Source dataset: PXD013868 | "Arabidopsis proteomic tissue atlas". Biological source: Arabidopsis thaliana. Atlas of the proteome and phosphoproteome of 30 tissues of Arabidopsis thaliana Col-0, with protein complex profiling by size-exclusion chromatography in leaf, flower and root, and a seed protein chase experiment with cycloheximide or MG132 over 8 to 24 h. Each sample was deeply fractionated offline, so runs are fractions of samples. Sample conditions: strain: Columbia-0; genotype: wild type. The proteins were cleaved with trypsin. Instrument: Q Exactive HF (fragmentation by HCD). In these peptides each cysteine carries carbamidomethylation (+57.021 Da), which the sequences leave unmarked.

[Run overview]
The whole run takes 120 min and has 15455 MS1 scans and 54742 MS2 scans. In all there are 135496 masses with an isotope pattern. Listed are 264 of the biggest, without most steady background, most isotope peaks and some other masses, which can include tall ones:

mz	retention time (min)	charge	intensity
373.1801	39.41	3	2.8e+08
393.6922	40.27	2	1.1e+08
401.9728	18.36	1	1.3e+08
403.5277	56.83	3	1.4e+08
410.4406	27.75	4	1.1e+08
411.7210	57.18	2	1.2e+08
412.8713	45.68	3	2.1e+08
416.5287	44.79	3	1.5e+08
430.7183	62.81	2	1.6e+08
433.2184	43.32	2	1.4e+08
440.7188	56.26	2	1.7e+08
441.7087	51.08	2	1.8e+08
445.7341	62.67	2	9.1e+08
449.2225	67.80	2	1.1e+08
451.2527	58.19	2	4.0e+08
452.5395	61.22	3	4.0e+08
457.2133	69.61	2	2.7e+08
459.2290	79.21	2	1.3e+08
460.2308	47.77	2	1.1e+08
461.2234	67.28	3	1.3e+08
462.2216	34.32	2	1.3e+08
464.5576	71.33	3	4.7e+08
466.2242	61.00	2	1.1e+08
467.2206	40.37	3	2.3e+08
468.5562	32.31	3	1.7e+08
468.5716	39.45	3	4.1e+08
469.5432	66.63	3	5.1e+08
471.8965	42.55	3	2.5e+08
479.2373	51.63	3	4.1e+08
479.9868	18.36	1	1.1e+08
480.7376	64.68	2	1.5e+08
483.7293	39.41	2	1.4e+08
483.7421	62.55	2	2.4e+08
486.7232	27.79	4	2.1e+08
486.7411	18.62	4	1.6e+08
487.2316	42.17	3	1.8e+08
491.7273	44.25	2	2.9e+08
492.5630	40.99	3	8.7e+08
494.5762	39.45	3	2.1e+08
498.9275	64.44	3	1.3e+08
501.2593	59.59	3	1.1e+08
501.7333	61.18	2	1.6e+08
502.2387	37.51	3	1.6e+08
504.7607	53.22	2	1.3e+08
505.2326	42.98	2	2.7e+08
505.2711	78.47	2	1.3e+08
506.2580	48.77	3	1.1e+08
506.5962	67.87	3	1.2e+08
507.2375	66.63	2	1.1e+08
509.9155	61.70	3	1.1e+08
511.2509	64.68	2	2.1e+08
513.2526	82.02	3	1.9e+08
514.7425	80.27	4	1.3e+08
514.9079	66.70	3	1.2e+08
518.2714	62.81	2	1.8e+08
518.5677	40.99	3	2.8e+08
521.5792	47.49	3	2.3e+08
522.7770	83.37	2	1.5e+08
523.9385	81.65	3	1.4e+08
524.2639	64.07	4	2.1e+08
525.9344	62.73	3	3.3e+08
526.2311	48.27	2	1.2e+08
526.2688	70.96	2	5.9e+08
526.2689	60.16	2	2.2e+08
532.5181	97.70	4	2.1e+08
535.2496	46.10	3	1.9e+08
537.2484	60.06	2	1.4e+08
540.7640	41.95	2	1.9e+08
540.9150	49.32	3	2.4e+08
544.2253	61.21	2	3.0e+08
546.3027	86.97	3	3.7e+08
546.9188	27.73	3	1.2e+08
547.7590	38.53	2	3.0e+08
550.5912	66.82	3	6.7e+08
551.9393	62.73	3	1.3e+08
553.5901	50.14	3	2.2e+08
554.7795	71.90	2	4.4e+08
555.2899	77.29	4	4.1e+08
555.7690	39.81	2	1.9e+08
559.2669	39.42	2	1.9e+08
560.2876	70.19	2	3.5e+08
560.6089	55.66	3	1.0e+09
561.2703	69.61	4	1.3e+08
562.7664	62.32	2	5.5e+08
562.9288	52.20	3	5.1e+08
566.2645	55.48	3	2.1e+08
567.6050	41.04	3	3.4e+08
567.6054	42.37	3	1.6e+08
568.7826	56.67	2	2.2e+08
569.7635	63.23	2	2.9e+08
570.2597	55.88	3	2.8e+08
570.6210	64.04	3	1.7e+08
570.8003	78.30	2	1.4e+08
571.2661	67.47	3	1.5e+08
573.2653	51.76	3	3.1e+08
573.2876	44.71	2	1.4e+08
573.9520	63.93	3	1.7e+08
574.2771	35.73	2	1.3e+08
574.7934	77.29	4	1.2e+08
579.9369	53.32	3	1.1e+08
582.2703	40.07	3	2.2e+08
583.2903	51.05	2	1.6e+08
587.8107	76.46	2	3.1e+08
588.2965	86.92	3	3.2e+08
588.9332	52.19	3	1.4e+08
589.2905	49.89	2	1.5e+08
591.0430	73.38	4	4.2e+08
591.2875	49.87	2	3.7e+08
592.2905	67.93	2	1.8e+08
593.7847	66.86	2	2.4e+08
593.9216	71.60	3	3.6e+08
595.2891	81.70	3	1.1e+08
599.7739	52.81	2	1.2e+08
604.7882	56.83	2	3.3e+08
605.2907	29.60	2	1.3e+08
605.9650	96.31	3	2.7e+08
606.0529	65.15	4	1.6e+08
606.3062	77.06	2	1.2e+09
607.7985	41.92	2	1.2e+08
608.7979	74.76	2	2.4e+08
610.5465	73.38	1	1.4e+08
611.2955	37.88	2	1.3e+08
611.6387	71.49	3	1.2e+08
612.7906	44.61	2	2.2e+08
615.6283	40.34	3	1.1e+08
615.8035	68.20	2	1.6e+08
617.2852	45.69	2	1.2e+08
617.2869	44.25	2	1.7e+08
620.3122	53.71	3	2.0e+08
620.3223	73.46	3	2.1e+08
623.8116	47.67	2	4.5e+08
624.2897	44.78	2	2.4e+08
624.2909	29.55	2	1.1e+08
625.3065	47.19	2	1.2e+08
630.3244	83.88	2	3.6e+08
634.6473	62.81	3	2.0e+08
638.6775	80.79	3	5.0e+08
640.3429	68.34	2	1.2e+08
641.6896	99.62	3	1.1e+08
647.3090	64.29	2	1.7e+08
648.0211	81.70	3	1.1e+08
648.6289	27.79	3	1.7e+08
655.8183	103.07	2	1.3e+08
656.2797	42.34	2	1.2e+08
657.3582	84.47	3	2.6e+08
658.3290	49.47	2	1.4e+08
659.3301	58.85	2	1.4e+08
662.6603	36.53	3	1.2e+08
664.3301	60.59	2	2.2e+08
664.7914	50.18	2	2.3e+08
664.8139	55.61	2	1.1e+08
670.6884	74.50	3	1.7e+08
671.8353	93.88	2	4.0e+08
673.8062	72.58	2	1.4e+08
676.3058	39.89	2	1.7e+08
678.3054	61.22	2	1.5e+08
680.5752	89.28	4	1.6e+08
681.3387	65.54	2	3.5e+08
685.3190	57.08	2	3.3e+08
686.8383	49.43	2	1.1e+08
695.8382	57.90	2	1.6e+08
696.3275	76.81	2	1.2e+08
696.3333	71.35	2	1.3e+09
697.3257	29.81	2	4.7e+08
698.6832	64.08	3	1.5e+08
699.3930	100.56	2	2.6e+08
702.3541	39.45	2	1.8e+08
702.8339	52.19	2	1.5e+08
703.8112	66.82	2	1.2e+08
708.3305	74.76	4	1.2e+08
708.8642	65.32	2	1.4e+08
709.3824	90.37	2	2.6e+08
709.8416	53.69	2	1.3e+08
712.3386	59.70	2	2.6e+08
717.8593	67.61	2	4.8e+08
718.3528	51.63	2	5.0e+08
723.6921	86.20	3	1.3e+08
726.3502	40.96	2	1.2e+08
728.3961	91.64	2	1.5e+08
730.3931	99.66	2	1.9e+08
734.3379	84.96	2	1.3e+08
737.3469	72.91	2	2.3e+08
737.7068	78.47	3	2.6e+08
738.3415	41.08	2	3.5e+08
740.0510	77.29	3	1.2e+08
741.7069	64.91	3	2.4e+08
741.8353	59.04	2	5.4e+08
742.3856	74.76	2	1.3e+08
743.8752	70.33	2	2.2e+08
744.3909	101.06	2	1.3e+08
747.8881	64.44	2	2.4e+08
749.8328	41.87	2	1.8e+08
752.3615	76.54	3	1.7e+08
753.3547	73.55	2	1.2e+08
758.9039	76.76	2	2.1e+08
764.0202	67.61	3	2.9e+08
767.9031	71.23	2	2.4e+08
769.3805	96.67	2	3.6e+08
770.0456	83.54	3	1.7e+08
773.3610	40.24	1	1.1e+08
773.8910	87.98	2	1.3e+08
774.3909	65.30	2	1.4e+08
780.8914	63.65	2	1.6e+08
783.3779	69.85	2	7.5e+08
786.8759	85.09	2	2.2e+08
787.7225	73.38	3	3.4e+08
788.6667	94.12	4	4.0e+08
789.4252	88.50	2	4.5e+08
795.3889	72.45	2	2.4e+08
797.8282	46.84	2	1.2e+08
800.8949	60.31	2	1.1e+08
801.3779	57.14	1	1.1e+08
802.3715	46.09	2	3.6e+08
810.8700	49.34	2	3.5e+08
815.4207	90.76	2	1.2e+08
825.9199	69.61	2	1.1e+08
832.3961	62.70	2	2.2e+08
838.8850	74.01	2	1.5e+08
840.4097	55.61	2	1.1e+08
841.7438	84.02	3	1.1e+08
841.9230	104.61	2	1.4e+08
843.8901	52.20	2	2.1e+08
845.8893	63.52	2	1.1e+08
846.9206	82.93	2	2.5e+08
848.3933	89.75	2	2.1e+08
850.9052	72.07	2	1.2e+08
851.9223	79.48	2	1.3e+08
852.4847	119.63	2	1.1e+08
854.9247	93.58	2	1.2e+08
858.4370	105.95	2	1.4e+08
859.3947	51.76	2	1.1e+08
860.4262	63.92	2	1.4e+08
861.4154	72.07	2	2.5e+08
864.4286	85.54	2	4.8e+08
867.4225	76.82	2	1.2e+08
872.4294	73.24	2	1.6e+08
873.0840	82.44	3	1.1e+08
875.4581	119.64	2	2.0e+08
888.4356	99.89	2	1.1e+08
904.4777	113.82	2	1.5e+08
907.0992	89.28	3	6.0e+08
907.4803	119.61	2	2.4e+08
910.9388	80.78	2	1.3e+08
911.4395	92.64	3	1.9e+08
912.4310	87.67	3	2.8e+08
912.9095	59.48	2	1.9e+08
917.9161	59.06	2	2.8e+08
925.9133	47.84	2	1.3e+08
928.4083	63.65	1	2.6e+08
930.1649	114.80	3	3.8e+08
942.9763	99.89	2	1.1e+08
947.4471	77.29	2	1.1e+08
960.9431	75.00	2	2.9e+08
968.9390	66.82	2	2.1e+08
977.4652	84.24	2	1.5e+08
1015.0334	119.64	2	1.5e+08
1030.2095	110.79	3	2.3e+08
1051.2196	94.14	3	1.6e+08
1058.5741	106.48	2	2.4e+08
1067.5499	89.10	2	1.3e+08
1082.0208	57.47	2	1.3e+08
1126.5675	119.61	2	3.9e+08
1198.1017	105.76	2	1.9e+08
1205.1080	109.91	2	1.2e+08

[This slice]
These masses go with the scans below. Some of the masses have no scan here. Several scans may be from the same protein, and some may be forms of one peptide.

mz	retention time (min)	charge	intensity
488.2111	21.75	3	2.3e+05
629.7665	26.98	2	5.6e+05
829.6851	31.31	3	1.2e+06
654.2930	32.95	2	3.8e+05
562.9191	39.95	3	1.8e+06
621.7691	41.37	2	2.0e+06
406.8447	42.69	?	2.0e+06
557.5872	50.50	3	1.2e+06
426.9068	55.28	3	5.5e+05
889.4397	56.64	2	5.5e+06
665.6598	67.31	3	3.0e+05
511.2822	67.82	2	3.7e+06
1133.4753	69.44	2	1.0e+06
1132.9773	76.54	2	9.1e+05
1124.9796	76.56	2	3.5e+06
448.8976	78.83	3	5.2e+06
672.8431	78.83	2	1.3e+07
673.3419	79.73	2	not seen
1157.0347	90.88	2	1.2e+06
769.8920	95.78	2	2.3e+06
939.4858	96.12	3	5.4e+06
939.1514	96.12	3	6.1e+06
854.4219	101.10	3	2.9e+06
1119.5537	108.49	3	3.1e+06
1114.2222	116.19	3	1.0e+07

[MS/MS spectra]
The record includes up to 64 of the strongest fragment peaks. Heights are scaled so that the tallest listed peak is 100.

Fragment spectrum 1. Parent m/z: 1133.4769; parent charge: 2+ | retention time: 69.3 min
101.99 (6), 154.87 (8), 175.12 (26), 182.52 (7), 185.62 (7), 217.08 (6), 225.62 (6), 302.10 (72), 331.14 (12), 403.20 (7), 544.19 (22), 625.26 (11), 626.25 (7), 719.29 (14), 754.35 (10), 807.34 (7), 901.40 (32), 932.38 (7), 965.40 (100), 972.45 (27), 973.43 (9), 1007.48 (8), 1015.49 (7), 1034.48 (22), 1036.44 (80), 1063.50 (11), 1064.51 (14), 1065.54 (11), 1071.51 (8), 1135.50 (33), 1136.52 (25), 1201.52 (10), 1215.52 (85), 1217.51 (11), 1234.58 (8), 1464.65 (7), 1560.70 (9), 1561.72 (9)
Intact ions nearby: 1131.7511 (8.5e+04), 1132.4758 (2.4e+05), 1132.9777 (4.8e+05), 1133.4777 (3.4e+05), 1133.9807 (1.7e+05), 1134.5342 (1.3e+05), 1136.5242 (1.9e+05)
Candidate peptides:
#1 LGCYFCNDVVAPQDSM(+15.99)TDR selected as M+2 (0.90)
Protein: Ubiquitin-like modifier-activating enzyme atg7 (ATG7, Q94CD5)
Interpreted peaks: {"175.12": "y1", "331.14": "b3", "625.26": "y5", "901.40": "y8-CH4SO", "965.40": "y8", "1036.44": "y9", "1071.51": "y10-CH4SO", "1135.50": "y10", "1234.58": "y11"}

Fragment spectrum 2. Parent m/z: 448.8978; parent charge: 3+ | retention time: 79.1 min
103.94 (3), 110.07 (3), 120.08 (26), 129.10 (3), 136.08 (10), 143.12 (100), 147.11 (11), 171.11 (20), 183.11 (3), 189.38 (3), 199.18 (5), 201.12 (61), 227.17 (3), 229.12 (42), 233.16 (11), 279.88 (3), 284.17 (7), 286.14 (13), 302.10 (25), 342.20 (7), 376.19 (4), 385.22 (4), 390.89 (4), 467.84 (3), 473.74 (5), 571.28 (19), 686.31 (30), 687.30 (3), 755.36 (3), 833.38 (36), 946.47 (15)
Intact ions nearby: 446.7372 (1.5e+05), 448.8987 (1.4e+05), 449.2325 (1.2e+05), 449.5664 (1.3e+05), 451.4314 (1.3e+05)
Candidate peptides:
#1 GLDILFDGETHK (0.99)
Protein: PHAF1 protein At3g51130 (At3g51130, Q9SD33)
Interpreted peaks: {"110.07": "immonium H", "120.08": "immonium F", "129.10": "y1-H2O", "143.12": "a2", "147.11": "y1", "171.11": "b2", "199.18": "internal-IL-CO", "201.12": "internal-LD-CO", "227.17": "internal-IL", "229.12": "internal-LD", "284.17": "y2", "286.14": "b3", "302.10": "internal-DGE", "342.20": "internal-LDI", "376.19": "internal-LFD", "385.22": "y3", "473.74": "y8^2", "571.28": "y5", "686.31": "y6", "833.38": "y7", "946.47": "y8"}

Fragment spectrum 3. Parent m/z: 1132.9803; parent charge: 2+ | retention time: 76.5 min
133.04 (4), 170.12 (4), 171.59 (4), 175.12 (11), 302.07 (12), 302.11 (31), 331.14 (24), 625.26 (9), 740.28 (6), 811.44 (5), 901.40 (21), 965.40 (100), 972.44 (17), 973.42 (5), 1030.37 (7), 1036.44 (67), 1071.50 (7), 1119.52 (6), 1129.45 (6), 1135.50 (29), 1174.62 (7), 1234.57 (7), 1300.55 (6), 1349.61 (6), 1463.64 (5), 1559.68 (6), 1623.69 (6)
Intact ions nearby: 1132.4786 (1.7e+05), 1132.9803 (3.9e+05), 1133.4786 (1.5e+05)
Candidate peptides:
#1 LGCYFCNDVVAPQDSM(+15.99)TDR selected as M+1 (0.99)
Protein: Ubiquitin-like modifier-activating enzyme atg7 (ATG7, Q94CD5)
Interpreted peaks: {"133.04": "immonium C(cam)", "175.12": "y1", "331.14": "b3", "625.26": "y5", "740.28": "y6", "901.40": "y8-CH4SO", "965.40": "y8", "1030.37": "b8", "1036.44": "y9", "1071.50": "y10-CH4SO", "1129.45": "b9", "1135.50": "y10", "1234.57": "y11", "1349.61": "y12", "1463.64": "y13", "1623.69": "y14"}

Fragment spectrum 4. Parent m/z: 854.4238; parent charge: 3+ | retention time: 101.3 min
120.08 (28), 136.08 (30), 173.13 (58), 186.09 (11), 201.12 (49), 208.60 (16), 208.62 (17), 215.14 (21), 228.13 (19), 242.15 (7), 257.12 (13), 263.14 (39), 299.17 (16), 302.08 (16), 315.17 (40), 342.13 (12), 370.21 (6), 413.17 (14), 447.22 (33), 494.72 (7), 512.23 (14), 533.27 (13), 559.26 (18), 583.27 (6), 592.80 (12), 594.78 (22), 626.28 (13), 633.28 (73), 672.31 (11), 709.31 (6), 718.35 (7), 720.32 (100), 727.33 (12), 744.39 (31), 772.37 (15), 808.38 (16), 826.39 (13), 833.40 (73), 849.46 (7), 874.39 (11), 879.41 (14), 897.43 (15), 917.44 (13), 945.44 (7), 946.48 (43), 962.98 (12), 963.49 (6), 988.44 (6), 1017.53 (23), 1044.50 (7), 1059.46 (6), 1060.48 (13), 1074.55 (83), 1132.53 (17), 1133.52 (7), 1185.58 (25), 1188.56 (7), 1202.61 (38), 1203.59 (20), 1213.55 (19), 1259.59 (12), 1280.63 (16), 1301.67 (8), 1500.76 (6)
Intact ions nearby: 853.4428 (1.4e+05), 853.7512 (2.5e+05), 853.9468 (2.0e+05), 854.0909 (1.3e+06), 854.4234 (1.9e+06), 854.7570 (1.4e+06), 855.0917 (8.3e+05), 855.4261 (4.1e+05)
Candidate peptides:
#1 SINPDEAVAYGAAVQGAILSGEGNEK selected as M+1 (0.90)
Protein: Heat shock 70 kDa protein 1 (HSP70-1, P22953)
Interpreted peaks: {"136.08": "immonium Y", "173.13": "a2", "186.09": "internal-QG", "201.12": "b2", "228.13": "internal-IN", "242.15": "internal-AVA", "257.12": "internal-QGA", "299.17": "internal-AVQ", "315.17": "b3", "342.13": "internal-PDE", "370.21": "internal-AAVQ", "413.17": "internal-PDEA", "447.22": "y4", "512.23": "internal-PDEAV", "583.27": "internal-PDEAVA", "592.80": "y12-H2O^2", "633.28": "y6", "709.31": "b7-H2O", "720.32": "y7", "727.33": "b7", "808.38": "b8-H2O", "826.39": "b8", "833.40": "y8", "879.41": "b9-H2O", "897.43": "b9", "946.48": "y9", "1017.53": "y10", "1074.55": "y11", "1185.58": "y12-NH3", "1188.56": "b12", "1202.61": "y12", "1259.59": "b13", "1280.63": "precursor^2", "1301.67": "y13", "1500.76": "y16"}

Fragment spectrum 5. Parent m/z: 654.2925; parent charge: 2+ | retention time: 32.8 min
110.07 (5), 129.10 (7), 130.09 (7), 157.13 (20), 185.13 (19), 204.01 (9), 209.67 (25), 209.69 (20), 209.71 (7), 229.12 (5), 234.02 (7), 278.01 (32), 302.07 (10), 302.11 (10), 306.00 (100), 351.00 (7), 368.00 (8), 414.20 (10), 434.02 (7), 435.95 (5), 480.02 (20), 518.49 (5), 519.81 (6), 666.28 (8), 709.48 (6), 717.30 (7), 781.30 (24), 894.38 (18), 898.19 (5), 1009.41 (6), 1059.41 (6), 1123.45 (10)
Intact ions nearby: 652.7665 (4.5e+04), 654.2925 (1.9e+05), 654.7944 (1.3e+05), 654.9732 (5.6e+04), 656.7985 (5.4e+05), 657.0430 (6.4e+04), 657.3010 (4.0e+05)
Candidate peptides:
#1 LANDLDEDM(+15.99)QK (0.99)
Protein: O-fucosyltransferase 29 (OFUT29, Q8LPF8)
Interpreted peaks: {"129.10": "y1-H2O", "130.09": "y1-NH3", "157.13": "a2", "185.13": "b2", "414.20": "b4", "666.28": "y5", "717.30": "y6-CH4SO", "781.30": "y6", "894.38": "y7", "1009.41": "y8", "1123.45": "y9"}

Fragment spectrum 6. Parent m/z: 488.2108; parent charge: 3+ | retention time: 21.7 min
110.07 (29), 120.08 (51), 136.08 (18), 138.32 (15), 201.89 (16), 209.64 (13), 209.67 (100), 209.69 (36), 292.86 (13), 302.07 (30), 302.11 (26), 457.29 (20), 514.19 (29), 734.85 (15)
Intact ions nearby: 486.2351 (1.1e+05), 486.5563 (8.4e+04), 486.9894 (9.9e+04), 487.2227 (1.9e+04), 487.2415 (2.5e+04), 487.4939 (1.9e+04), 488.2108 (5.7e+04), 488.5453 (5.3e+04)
Candidate peptides:
#1 HSSDSFDDDGRPK (0.60)
Protein: Amino acid permease 5 (AAP5, Q8GUM3), if the peptide is right
Interpreted peaks: {"110.07": "immonium H", "120.08": "immonium F", "457.29": "y4", "514.19": "b5"}

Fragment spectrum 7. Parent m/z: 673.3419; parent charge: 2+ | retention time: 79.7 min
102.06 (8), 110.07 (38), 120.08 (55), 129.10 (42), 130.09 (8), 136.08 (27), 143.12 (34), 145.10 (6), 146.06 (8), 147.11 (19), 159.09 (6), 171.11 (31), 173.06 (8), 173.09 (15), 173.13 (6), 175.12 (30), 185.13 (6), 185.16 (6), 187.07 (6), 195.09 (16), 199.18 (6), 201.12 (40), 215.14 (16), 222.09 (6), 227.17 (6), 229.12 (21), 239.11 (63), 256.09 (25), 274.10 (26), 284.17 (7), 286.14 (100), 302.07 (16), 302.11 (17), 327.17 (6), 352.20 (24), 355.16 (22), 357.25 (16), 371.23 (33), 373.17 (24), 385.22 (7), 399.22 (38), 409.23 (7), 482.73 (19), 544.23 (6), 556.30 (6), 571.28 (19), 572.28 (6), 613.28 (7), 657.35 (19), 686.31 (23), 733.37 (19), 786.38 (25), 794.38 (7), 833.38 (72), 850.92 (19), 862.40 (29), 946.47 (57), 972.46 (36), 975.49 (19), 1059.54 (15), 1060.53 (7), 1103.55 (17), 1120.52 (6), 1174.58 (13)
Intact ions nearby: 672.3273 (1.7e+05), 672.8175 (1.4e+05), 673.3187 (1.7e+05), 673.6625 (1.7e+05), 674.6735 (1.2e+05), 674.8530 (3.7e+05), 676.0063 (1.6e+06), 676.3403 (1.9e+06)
Candidate peptides:
#1 GLDILFDGETHK selected as M+1 (0.99)
Protein: PHAF1 protein At3g51130 (At3g51130, Q9SD33)
Interpreted peaks: {"102.06": "immonium E", "110.07": "immonium H", "120.08": "immonium F", "129.10": "y1-H2O", "130.09": "y1-NH3", "143.12": "a2", "147.11": "y1", "171.11": "b2", "284.17": "y2", "286.14": "b3", "371.23": "a4", "385.22": "y3", "399.22": "b4", "571.28": "y5", "686.31": "y6", "833.38": "y7", "946.47": "y8", "1059.54": "y9", "1174.58": "y10"}

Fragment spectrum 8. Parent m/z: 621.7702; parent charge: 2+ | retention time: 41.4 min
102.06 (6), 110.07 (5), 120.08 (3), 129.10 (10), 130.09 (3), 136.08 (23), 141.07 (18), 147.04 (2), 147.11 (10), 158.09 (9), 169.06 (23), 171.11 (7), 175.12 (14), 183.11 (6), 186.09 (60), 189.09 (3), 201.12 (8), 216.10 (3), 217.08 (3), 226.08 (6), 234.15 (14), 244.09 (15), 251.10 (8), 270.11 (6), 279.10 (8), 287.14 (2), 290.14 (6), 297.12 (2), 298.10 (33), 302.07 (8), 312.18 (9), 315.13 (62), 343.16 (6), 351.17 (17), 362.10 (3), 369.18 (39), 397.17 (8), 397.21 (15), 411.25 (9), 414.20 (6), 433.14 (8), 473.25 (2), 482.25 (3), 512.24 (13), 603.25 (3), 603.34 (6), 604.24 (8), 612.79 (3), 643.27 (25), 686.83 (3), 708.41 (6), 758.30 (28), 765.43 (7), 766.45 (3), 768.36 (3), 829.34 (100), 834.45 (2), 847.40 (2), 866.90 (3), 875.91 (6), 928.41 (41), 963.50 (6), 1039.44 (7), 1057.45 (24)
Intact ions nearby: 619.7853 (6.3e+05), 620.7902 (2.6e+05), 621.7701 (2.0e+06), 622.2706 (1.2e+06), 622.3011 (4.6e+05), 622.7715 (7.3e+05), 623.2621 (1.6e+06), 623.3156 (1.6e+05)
Candidate peptides:
#1 ANEVADMDYSK (0.99)
Protein: UBP1-associated proteins 1C (UBA1C, O64571)
Interpreted peaks: {"102.06": "immonium E", "129.10": "y1-H2O", "130.09": "y1-NH3", "136.08": "immonium Y", "147.11": "y1", "158.09": "a2", "169.06": "b2-NH3", "171.11": "internal-VA", "186.09": "b2", "216.10": "internal-NE-CO", "226.08": "internal-NE-H2O", "234.15": "y2", "244.09": "internal-NE", "251.10": "internal-YS", "279.10": "internal-DY", "287.14": "a3", "297.12": "b3-H2O", "298.10": "b3-NH3", "315.13": "b3", "343.16": "internal-NEV", "362.10": "internal-DMD", "397.21": "y3", "414.20": "b4", "433.14": "internal-ADMD", "512.24": "y4", "643.27": "y5", "758.30": "y6", "829.34": "y7", "928.41": "y8", "1039.44": "y9-H2O", "1057.45": "y9"}

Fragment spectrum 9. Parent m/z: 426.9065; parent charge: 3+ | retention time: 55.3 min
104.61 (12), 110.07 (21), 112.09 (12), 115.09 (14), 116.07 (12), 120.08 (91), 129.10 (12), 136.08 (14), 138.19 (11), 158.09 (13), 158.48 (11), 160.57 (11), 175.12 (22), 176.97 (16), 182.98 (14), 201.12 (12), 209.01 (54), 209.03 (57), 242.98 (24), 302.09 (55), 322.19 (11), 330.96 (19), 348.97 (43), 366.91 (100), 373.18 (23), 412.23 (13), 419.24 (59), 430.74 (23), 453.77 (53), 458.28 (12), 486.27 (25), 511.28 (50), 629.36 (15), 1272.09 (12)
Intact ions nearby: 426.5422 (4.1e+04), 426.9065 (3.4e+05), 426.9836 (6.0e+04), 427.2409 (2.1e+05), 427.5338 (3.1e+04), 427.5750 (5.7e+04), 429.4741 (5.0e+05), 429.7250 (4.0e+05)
Candidate peptides:
#1 TRDLFARPFR (0.99)
Protein: Large ribosomal subunit protein eL21z/eL21y (RPL21A, Q43291) (or a close relative)
Interpreted peaks: {"112.09": "immonium R-NH3", "120.08": "immonium F", "158.09": "y1-NH3", "175.12": "y1", "322.19": "y2", "373.18": "b3", "419.24": "y3", "430.74": "b7^2", "453.77": "y7^2", "486.27": "b4", "511.28": "y8^2", "629.36": "y5-NH3"}

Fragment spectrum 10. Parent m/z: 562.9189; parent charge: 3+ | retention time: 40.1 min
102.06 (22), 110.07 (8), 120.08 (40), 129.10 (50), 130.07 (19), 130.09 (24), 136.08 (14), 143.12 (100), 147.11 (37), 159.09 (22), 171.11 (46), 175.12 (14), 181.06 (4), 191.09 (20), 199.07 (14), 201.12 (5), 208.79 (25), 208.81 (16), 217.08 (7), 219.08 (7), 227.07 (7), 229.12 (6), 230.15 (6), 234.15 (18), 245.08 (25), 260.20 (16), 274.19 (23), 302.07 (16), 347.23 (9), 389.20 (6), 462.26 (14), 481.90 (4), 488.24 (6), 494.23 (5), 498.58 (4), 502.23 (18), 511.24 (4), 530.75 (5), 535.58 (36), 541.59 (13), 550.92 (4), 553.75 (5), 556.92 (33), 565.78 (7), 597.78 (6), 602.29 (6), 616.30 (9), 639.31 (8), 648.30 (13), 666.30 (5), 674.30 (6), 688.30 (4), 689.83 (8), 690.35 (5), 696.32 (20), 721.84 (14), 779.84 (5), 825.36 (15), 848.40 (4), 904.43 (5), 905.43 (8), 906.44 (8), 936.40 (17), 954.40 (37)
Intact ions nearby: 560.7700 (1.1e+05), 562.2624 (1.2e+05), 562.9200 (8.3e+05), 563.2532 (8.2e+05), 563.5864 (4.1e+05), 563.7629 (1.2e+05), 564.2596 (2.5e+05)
Candidate peptides:
#1 EDFTKREDGEWM(+15.99)K (0.99)
Protein: Succinate dehydrogenase [ubiquinone] flavoprotein subunit 1, mitochondrial (SDH1-1, O82663)
Interpreted peaks: {"102.06": "a1", "120.08": "immonium F", "129.10": "y1-H2O", "130.09": "y1-NH3", "147.11": "y1", "159.09": "immonium W", "217.08": "a2", "227.07": "b2-H2O", "230.15": "y2-CH4SO", "245.08": "b2", "389.20": "b6^2", "502.23": "b8-H2O^2", "511.24": "b8^2", "541.59": "precursor-CH4SO^3", "556.92": "precursor-H2O^3", "565.78": "y9-CH4SO^2", "597.78": "y9^2", "602.29": "y5-CH4SO", "639.31": "y10-H2O^2", "648.30": "y10^2", "666.30": "y5", "688.30": "b11-H2O^2", "721.84": "y11^2", "906.44": "b7"}

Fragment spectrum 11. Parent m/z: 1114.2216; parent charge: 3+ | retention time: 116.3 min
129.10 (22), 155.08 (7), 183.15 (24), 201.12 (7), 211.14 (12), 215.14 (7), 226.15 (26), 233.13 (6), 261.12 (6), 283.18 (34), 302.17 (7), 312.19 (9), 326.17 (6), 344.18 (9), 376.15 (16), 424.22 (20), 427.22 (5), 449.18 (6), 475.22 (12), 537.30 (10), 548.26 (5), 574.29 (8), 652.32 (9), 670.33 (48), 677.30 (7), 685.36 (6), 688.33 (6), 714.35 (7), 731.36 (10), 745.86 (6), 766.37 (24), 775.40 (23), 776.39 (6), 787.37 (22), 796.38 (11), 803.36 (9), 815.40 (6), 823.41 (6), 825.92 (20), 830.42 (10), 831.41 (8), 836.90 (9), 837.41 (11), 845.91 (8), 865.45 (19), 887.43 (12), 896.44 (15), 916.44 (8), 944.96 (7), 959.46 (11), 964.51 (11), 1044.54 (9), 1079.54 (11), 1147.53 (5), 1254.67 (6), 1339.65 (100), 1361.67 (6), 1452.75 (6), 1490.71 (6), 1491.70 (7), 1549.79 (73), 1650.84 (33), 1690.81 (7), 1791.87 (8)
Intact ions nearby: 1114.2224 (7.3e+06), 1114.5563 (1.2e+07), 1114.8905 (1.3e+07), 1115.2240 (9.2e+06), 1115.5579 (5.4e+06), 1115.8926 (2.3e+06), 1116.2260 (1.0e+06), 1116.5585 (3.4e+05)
Candidate peptides:
#1 GPKPGFM(+15.99)VEGMTLETVTPIPYDVVNDLKGGY (0.99)
Protein: Large ribosomal subunit protein eL21z/eL21y (RPL21A, Q43291) (or a close relative)
Interpreted peaks: {"155.08": "b2", "183.15": "internal-PI-CO", "201.12": "internal-TV", "211.14": "internal-PI", "215.14": "internal-TL", "226.15": "internal-PK", "233.13": "internal-PY-CO", "261.12": "internal-PY", "283.18": "b3", "302.17": "internal-TVT", "312.19": "internal-TPI", "326.17": "internal-TLE-H2O", "344.18": "internal-TLE", "376.15": "internal-PYD", "424.22": "y4", "475.22": "internal-MTLE", "537.30": "y5", "548.26": "internal-PGFM(+15.99)V", "574.29": "internal-PYDVV", "652.32": "y6", "670.33": "y12^2", "677.30": "internal-PGFM(+15.99)VE", "685.36": "internal-PIPYDV", "688.33": "internal-PYDVVN", "731.36": "b7", "745.86": "b14^2", "766.37": "y7", "775.40": "y14^2", "787.37": "b15-H2O^2", "796.38": "b15^2", "825.92": "y15^2", "830.42": "b8", "836.90": "b16-H2O^2", "837.41": "b16-NH3^2", "845.91": "b16^2", "865.45": "y8", "887.43": "b17-H2O^2", "896.44": "b17^2", "944.96": "b18^2", "959.46": "b9", "964.51": "y9", "1079.54": "y10", "1147.53": "b11", "1339.65": "y12", "1361.67": "b13", "1452.75": "y13", "1490.71": "b14", "1491.70": "b14 isotope", "1549.79": "y14", "1650.84": "y15", "1690.81": "b16", "1791.87": "b17"}

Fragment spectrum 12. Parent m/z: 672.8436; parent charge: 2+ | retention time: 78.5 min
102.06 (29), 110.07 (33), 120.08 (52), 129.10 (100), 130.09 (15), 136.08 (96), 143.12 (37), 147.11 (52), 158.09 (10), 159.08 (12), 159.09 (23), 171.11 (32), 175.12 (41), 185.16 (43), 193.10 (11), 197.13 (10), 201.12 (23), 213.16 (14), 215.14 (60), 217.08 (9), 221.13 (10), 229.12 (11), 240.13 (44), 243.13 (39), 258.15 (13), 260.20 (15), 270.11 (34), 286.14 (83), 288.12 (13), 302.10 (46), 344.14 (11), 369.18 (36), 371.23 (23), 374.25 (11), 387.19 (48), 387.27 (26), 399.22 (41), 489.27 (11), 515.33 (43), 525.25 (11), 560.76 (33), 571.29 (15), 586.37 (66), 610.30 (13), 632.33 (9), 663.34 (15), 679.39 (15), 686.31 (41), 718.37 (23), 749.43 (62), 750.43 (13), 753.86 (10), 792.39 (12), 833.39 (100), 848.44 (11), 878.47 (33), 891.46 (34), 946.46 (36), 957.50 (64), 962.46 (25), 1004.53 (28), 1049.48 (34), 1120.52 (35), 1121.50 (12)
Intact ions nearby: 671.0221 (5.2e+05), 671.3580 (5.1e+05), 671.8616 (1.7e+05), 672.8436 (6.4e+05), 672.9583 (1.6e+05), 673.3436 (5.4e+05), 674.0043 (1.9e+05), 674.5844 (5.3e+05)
Same neutral mass as scan 2, in a different charge state. Recurring here: scan 2's b2, b3, y1, y5, y6 and y8.
Candidate peptides:
#1 GLDILFDGETHK (0.99)
Protein: PHAF1 protein At3g51130 (At3g51130, Q9SD33)
Interpreted peaks: {"102.06": "immonium E", "110.07": "immonium H", "120.08": "immonium F", "129.10": "y1-H2O", "130.09": "y1-NH3", "143.12": "a2", "147.11": "y1", "171.11": "b2", "258.15": "a3", "270.11": "internal-GET-H2O", "286.14": "b3", "288.12": "internal-GET", "302.10": "internal-DGE", "371.23": "a4", "399.22": "b4", "489.27": "internal-DILF", "571.29": "y5", "686.31": "y6", "946.46": "y8"}

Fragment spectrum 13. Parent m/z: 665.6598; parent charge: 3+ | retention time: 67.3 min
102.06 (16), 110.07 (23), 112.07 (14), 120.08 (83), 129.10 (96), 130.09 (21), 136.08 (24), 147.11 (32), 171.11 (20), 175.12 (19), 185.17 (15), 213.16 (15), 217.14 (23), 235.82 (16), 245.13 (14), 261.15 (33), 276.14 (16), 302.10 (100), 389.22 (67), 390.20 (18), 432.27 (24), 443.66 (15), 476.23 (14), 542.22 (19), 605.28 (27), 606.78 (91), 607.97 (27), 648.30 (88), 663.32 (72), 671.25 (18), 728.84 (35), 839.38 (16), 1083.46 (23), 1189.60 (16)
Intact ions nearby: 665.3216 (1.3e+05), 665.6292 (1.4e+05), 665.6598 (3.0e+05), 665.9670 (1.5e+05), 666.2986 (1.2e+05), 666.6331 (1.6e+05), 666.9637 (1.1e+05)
Candidate peptides: no peptide assigned

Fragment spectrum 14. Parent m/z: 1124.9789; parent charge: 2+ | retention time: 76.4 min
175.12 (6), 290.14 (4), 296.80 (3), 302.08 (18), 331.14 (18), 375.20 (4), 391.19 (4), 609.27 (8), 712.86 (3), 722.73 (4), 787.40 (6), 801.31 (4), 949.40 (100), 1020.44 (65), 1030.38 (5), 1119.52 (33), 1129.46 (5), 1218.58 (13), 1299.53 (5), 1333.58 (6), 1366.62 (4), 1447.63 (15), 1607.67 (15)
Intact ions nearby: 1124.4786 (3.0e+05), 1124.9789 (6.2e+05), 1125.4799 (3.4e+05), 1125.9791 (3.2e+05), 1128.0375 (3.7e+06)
Candidate peptides:
#1 LGCYFCNDVVAPQDSMTDR selected as M+1 (0.99)
Protein: Ubiquitin-like modifier-activating enzyme atg7 (ATG7, Q94CD5)
Interpreted peaks: {"175.12": "y1", "290.14": "y2", "331.14": "b3", "391.19": "y3", "609.27": "y5", "801.31": "b6", "949.40": "y8", "1020.44": "y9", "1030.38": "b8", "1119.52": "y10", "1129.46": "b9", "1218.58": "y11", "1299.53": "b11", "1447.63": "y13", "1607.67": "y14"}

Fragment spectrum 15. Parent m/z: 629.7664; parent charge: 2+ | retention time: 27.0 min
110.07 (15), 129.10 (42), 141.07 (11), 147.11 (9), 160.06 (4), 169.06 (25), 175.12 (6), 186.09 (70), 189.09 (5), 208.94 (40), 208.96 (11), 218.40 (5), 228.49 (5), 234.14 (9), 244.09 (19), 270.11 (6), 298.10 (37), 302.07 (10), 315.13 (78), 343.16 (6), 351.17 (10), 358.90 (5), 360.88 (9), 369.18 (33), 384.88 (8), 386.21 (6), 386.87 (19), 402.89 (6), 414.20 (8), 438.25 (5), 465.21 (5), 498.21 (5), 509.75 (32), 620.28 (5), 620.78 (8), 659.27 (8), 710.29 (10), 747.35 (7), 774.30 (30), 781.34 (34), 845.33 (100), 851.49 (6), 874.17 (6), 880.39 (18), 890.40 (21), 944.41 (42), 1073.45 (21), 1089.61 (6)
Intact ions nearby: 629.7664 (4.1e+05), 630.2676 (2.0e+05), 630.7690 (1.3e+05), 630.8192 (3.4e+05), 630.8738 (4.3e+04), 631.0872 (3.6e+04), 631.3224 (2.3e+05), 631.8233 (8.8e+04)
Compared with scan 8, the neutral mass is about 15.99 Da heavier. Shared peaks include that scan's b2, b3, b4, y1 and y2. Moved by the same mass: that scan's y5 to 659.27, y6 to 774.30, y7 to 845.33, y8 to 944.41, y9 to 1073.45.
Candidate peptides:
#1 ANEVADM(+15.99)DYSK (0.99)
Protein: UBP1-associated proteins 1C (UBA1C, O64571)
Interpreted peaks: {"129.10": "y1-H2O", "147.11": "y1", "169.06": "b2-NH3", "186.09": "b2", "234.14": "y2", "244.09": "internal-NE", "298.10": "b3-NH3", "315.13": "b3", "343.16": "internal-NEV", "386.21": "a4", "414.20": "b4", "659.27": "y5", "774.30": "y6", "781.34": "y7-CH4SO", "845.33": "y7", "944.41": "y8", "1073.45": "y9"}

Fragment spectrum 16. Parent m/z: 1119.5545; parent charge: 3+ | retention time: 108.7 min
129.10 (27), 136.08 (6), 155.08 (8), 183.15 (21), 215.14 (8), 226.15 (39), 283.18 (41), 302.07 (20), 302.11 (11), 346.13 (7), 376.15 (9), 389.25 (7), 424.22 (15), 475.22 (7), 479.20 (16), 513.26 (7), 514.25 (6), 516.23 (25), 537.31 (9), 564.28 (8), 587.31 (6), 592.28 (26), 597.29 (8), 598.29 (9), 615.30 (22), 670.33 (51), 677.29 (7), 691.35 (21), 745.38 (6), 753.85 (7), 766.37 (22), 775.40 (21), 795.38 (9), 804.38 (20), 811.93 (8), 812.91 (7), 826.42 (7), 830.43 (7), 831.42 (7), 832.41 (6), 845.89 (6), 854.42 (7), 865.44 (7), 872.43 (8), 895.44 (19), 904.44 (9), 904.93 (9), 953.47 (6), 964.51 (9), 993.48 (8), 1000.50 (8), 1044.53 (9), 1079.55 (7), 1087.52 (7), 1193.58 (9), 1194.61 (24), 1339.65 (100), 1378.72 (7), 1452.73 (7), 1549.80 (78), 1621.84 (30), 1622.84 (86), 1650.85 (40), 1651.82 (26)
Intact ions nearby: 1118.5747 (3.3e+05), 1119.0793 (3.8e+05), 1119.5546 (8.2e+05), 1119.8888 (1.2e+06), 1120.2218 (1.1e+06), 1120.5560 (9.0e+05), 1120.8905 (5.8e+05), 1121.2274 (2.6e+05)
Compared with scan 11, this peptide measures about 16.00 Da heavier. Recurring here: scan 11's y9, y10, y12, y12^2, y13, y14, y14^2 and y15. Shifted by that mass, divided by the ion's charge: that scan's b14^2 to 753.85, b15^2 to 804.38, b17^2 to 904.44.
Candidate peptides:
#1 GPKPGFM(+15.99)VEGM(+15.99)TLETVTPIPYDVVNDLKGGY (0.99)
Protein: Large ribosomal subunit protein eL21z/eL21y (RPL21A, Q43291) (or a close relative)
Interpreted peaks: {"136.08": "immonium Y", "155.08": "b2", "215.14": "internal-TL", "226.15": "internal-PK", "283.18": "b3", "376.15": "internal-PYD", "424.22": "y4", "475.22": "internal-PYDV", "537.31": "y5", "670.33": "y12^2", "677.29": "internal-PGFM(+15.99)VE", "753.85": "b14^2", "766.37": "y7", "775.40": "y14^2", "795.38": "b15-H2O^2", "804.38": "b15^2", "830.43": "b8", "865.44": "y8", "895.44": "b17-H2O^2", "904.44": "b17^2", "964.51": "y9", "1000.50": "b19-H2O^2", "1079.55": "y10", "1339.65": "y12", "1452.73": "y13", "1549.80": "y14", "1650.85": "y15"}
Probably co-isolated: TDELGVPFAITVDSDTSVTIR (2+), giving b3 346.13, y3 389.25, b5 516.23, b6 615.30, y15 1621.84

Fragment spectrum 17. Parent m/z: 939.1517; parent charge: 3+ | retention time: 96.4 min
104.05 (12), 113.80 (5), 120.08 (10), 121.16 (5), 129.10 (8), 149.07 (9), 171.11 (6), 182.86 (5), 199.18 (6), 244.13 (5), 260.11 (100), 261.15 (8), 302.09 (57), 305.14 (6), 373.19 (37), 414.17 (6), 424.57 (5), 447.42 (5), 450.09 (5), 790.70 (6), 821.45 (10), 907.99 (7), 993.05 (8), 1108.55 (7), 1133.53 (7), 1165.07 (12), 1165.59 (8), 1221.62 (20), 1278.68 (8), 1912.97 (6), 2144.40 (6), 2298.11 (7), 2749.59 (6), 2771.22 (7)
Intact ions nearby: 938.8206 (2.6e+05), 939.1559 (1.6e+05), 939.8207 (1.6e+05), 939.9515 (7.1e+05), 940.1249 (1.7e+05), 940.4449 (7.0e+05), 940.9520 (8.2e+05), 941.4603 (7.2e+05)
Candidate peptides:
#1 MQILDDDGLATPGEIIRPNDIYINK selected as M+1 (0.60)
Protein: DNA-directed RNA polymerase III subunit 2 (NRPC2, F4KD38), if the peptide is right
Interpreted peaks: {"104.05": "immonium M", "129.10": "y1-H2O", "171.11": "internal-GL", "244.13": "y2-NH3", "260.11": "b2", "261.15": "y2", "373.19": "b3", "821.45": "y14^2", "1165.07": "y21^2", "1221.62": "y22^2"}

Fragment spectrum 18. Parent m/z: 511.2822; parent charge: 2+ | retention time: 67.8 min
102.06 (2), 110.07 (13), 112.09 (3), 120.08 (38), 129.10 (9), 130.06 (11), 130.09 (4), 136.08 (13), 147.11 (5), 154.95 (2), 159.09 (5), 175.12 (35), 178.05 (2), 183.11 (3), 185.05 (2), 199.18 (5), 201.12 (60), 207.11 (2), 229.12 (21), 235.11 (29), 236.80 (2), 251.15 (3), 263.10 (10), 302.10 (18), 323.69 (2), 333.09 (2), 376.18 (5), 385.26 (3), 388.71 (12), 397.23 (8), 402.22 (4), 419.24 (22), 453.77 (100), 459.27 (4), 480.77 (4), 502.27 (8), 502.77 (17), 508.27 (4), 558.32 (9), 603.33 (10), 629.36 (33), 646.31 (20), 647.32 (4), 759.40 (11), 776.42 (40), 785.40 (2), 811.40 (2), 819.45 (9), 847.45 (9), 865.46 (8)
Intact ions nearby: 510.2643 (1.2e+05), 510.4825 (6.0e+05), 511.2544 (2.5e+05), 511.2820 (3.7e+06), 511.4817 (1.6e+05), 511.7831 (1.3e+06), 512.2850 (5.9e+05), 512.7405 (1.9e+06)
Against scan 9, this peptide measures about 257.15 Da lighter. Recurring here: that scan's y1, y3 and y7^2. Shifted by that mass: scan 9's b4 to 229.12 (b2 here).
Candidate peptides:
#1 DLFARPFR (0.70)
Protein: Large ribosomal subunit protein eL21z/eL21y (RPL21A, Q43291) (or a close relative), if the peptide is right
Interpreted peaks: {"112.09": "immonium R-NH3", "120.08": "immonium F", "175.12": "y1", "201.12": "a2", "229.12": "b2", "323.69": "y5^2", "376.18": "b3", "388.71": "y6-NH3^2", "397.23": "y6^2", "402.22": "y3-NH3", "419.24": "y3", "453.77": "y7^2", "502.27": "precursor-H2O^2", "502.77": "precursor-NH3^2", "558.32": "y4-NH3", "603.33": "b5", "629.36": "y5-NH3", "776.42": "y6-NH3", "819.45": "a7", "847.45": "b7"}

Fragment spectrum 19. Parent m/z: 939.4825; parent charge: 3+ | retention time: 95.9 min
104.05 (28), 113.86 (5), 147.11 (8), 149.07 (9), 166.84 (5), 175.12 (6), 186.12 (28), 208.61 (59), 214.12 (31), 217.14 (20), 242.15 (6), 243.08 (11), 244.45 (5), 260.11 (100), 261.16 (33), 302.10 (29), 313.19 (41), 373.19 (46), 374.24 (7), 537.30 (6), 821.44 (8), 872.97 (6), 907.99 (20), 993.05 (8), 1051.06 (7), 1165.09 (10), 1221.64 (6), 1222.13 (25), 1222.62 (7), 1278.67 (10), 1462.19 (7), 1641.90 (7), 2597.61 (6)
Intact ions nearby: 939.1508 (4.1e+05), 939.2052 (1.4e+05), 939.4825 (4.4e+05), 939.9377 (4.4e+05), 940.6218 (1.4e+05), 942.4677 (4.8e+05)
Candidate peptides:
#1 MQILDDDGLATPGEIIRPNDIYINK selected as M+2 (0.80)
#2 MQILDDDGLATPGEIIRPN(+0.98)DIYINK selected as M+1 (0.10)
The 1 Da shift has two readings: isotope or deamidation.
Protein: DNA-directed RNA polymerase III subunit 2 (NRPC2, F4KD38)
Interpreted peaks (first sequence): {"104.05": "immonium M", "147.11": "y1", "242.15": "internal-QI", "243.08": "b2-NH3", "260.11": "b2", "261.16": "y2", "373.19": "b3", "374.24": "y3", "537.30": "y4", "821.44": "y14^2", "1165.09": "y21^2", "1221.64": "y22^2", "1222.13": "y22^2 isotope", "1641.90": "y14"}

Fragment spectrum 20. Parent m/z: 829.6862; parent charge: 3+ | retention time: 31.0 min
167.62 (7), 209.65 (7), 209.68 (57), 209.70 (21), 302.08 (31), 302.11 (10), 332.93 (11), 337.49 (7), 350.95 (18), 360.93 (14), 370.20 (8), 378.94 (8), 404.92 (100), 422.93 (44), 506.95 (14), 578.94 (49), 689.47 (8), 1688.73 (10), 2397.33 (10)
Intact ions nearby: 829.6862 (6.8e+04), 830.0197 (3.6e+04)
Candidate peptides: not identified

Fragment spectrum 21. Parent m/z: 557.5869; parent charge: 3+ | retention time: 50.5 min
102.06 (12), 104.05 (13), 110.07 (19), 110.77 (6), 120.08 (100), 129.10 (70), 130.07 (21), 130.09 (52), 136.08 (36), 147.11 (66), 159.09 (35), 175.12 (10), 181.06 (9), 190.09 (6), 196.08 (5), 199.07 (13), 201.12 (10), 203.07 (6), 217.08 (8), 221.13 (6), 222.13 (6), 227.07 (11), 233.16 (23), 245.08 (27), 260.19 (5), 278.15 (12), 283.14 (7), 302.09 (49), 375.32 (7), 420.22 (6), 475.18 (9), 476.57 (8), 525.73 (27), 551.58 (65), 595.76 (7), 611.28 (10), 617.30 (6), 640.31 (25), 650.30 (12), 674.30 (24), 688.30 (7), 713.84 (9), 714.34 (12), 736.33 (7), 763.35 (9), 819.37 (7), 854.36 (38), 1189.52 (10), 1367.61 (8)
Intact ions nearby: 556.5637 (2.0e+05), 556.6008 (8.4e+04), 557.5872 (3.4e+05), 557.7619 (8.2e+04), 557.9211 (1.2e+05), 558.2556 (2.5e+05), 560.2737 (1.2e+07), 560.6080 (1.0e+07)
Relative to scan 10, this peptide measures about 16.00 Da lighter. Shared peaks include that scan's b2 and y1. Shifted by that mass, divided by the ion's charge: that scan's y5 to 650.30, y10^2 to 640.31, y11^2 to 713.84.
Candidate peptides:
#1 EDFTKREDGEWMK (0.99)
Protein: Succinate dehydrogenase [ubiquinone] flavoprotein subunit 1, mitochondrial (SDH1-1, O82663)
Interpreted peaks: {"102.06": "a1", "104.05": "immonium M", "120.08": "immonium F", "129.10": "y1-H2O", "130.09": "y1-NH3", "147.11": "y1", "159.09": "immonium W", "217.08": "a2", "227.07": "b2-H2O", "245.08": "b2", "278.15": "y2", "475.18": "b4-H2O", "525.73": "y8^2", "551.58": "precursor-H2O^3", "640.31": "y10^2", "650.30": "y5", "688.30": "b11-H2O^2", "713.84": "y11^2", "714.34": "y11^2 isotope", "1189.52": "b10-H2O"}

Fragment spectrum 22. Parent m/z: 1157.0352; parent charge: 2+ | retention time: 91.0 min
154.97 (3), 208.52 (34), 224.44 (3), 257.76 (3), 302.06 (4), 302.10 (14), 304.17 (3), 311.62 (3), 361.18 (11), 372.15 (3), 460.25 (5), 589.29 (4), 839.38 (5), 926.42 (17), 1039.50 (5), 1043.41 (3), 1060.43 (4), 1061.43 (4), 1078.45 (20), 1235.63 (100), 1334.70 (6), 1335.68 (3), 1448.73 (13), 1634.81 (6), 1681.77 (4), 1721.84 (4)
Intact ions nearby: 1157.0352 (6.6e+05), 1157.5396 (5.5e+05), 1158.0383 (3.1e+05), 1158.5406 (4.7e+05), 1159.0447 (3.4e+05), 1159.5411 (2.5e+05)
Candidate peptides:
#1 SDSSSQSWNVPVLSSYEVGER (0.99)
Protein: D-amino-acid transaminase, chloroplastic (DAAT, Q8L493)
Interpreted peaks: {"361.18": "y3", "460.25": "y4", "589.29": "y5", "839.38": "y7", "926.42": "y8", "1039.50": "y9", "1060.43": "b10-H2O", "1061.43": "b10-NH3", "1078.45": "b10", "1235.63": "y11", "1334.70": "y12", "1448.73": "y13", "1634.81": "y14", "1721.84": "y15"}

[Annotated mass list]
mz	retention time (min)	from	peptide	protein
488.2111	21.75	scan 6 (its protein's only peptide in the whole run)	HSSDSFDDDGRPK (uncertain)	AAP5, if the peptide is right (rests on one peptide)
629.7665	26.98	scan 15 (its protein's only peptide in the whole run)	ANEVADM(+15.99)DYSK	UBA1C (rests on one peptide)
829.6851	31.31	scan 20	no label	-
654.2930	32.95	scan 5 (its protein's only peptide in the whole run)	LANDLDEDM(+15.99)QK	OFUT29 (rests on one peptide)
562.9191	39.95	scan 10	EDFTKREDGEWM(+15.99)K	SDH1-1
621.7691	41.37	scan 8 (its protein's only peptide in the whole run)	ANEVADMDYSK	UBA1C (rests on one peptide)
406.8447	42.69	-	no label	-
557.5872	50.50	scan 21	EDFTKREDGEWMK	SDH1-1
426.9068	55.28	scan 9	TRDLFARPFR	RPL21A (or a close relative)
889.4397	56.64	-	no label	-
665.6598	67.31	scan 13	no label	-
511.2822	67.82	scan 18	DLFARPFR (uncertain)	RPL21A (or a close relative), if the peptide is right
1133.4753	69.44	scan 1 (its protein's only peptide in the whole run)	LGCYFCNDVVAPQDSM(+15.99)TDR selected as M+2	ATG7 (rests on one peptide)
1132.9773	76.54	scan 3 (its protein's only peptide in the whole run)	LGCYFCNDVVAPQDSM(+15.99)TDR selected as M+1	ATG7 (rests on one peptide)
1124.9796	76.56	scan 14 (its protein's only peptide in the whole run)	LGCYFCNDVVAPQDSMTDR selected as M+1	ATG7 (rests on one peptide)
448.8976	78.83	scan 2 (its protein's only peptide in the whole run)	GLDILFDGETHK	At3g51130 (rests on one peptide)
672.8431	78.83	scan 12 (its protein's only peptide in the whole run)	GLDILFDGETHK	At3g51130 (rests on one peptide)
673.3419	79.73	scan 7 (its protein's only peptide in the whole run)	GLDILFDGETHK selected as M+1	At3g51130 (rests on one peptide)
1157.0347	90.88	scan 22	SDSSSQSWNVPVLSSYEVGER	DAAT
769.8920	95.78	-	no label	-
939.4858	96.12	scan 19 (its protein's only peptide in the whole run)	MQILDDDGLATPGEIIRPNDIYINK selected as M+2 (uncertain)	NRPC2 (rests on one peptide)
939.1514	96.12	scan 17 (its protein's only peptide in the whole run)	MQILDDDGLATPGEIIRPNDIYINK selected as M+1 (uncertain)	NRPC2, if the peptide is right (rests on one peptide)
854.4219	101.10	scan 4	SINPDEAVAYGAAVQGAILSGEGNEK selected as M+1	HSP70-1
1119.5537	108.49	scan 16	GPKPGFM(+15.99)VEGM(+15.99)TLETVTPIPYDVVNDLKGGY	RPL21A (or a close relative)
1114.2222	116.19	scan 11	GPKPGFM(+15.99)VEGMTLETVTPIPYDVVNDLKGGY	RPL21A (or a close relative)

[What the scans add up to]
- Scans 9, 11 and 16: 2 peptides of Large ribosomal subunit protein eL21z/eL21y (RPL21A, Q43291). These scans cover residues 11-20 and 134-164 of its 164 residues. Each could also come from a close relative. Scan 18 may belong here too.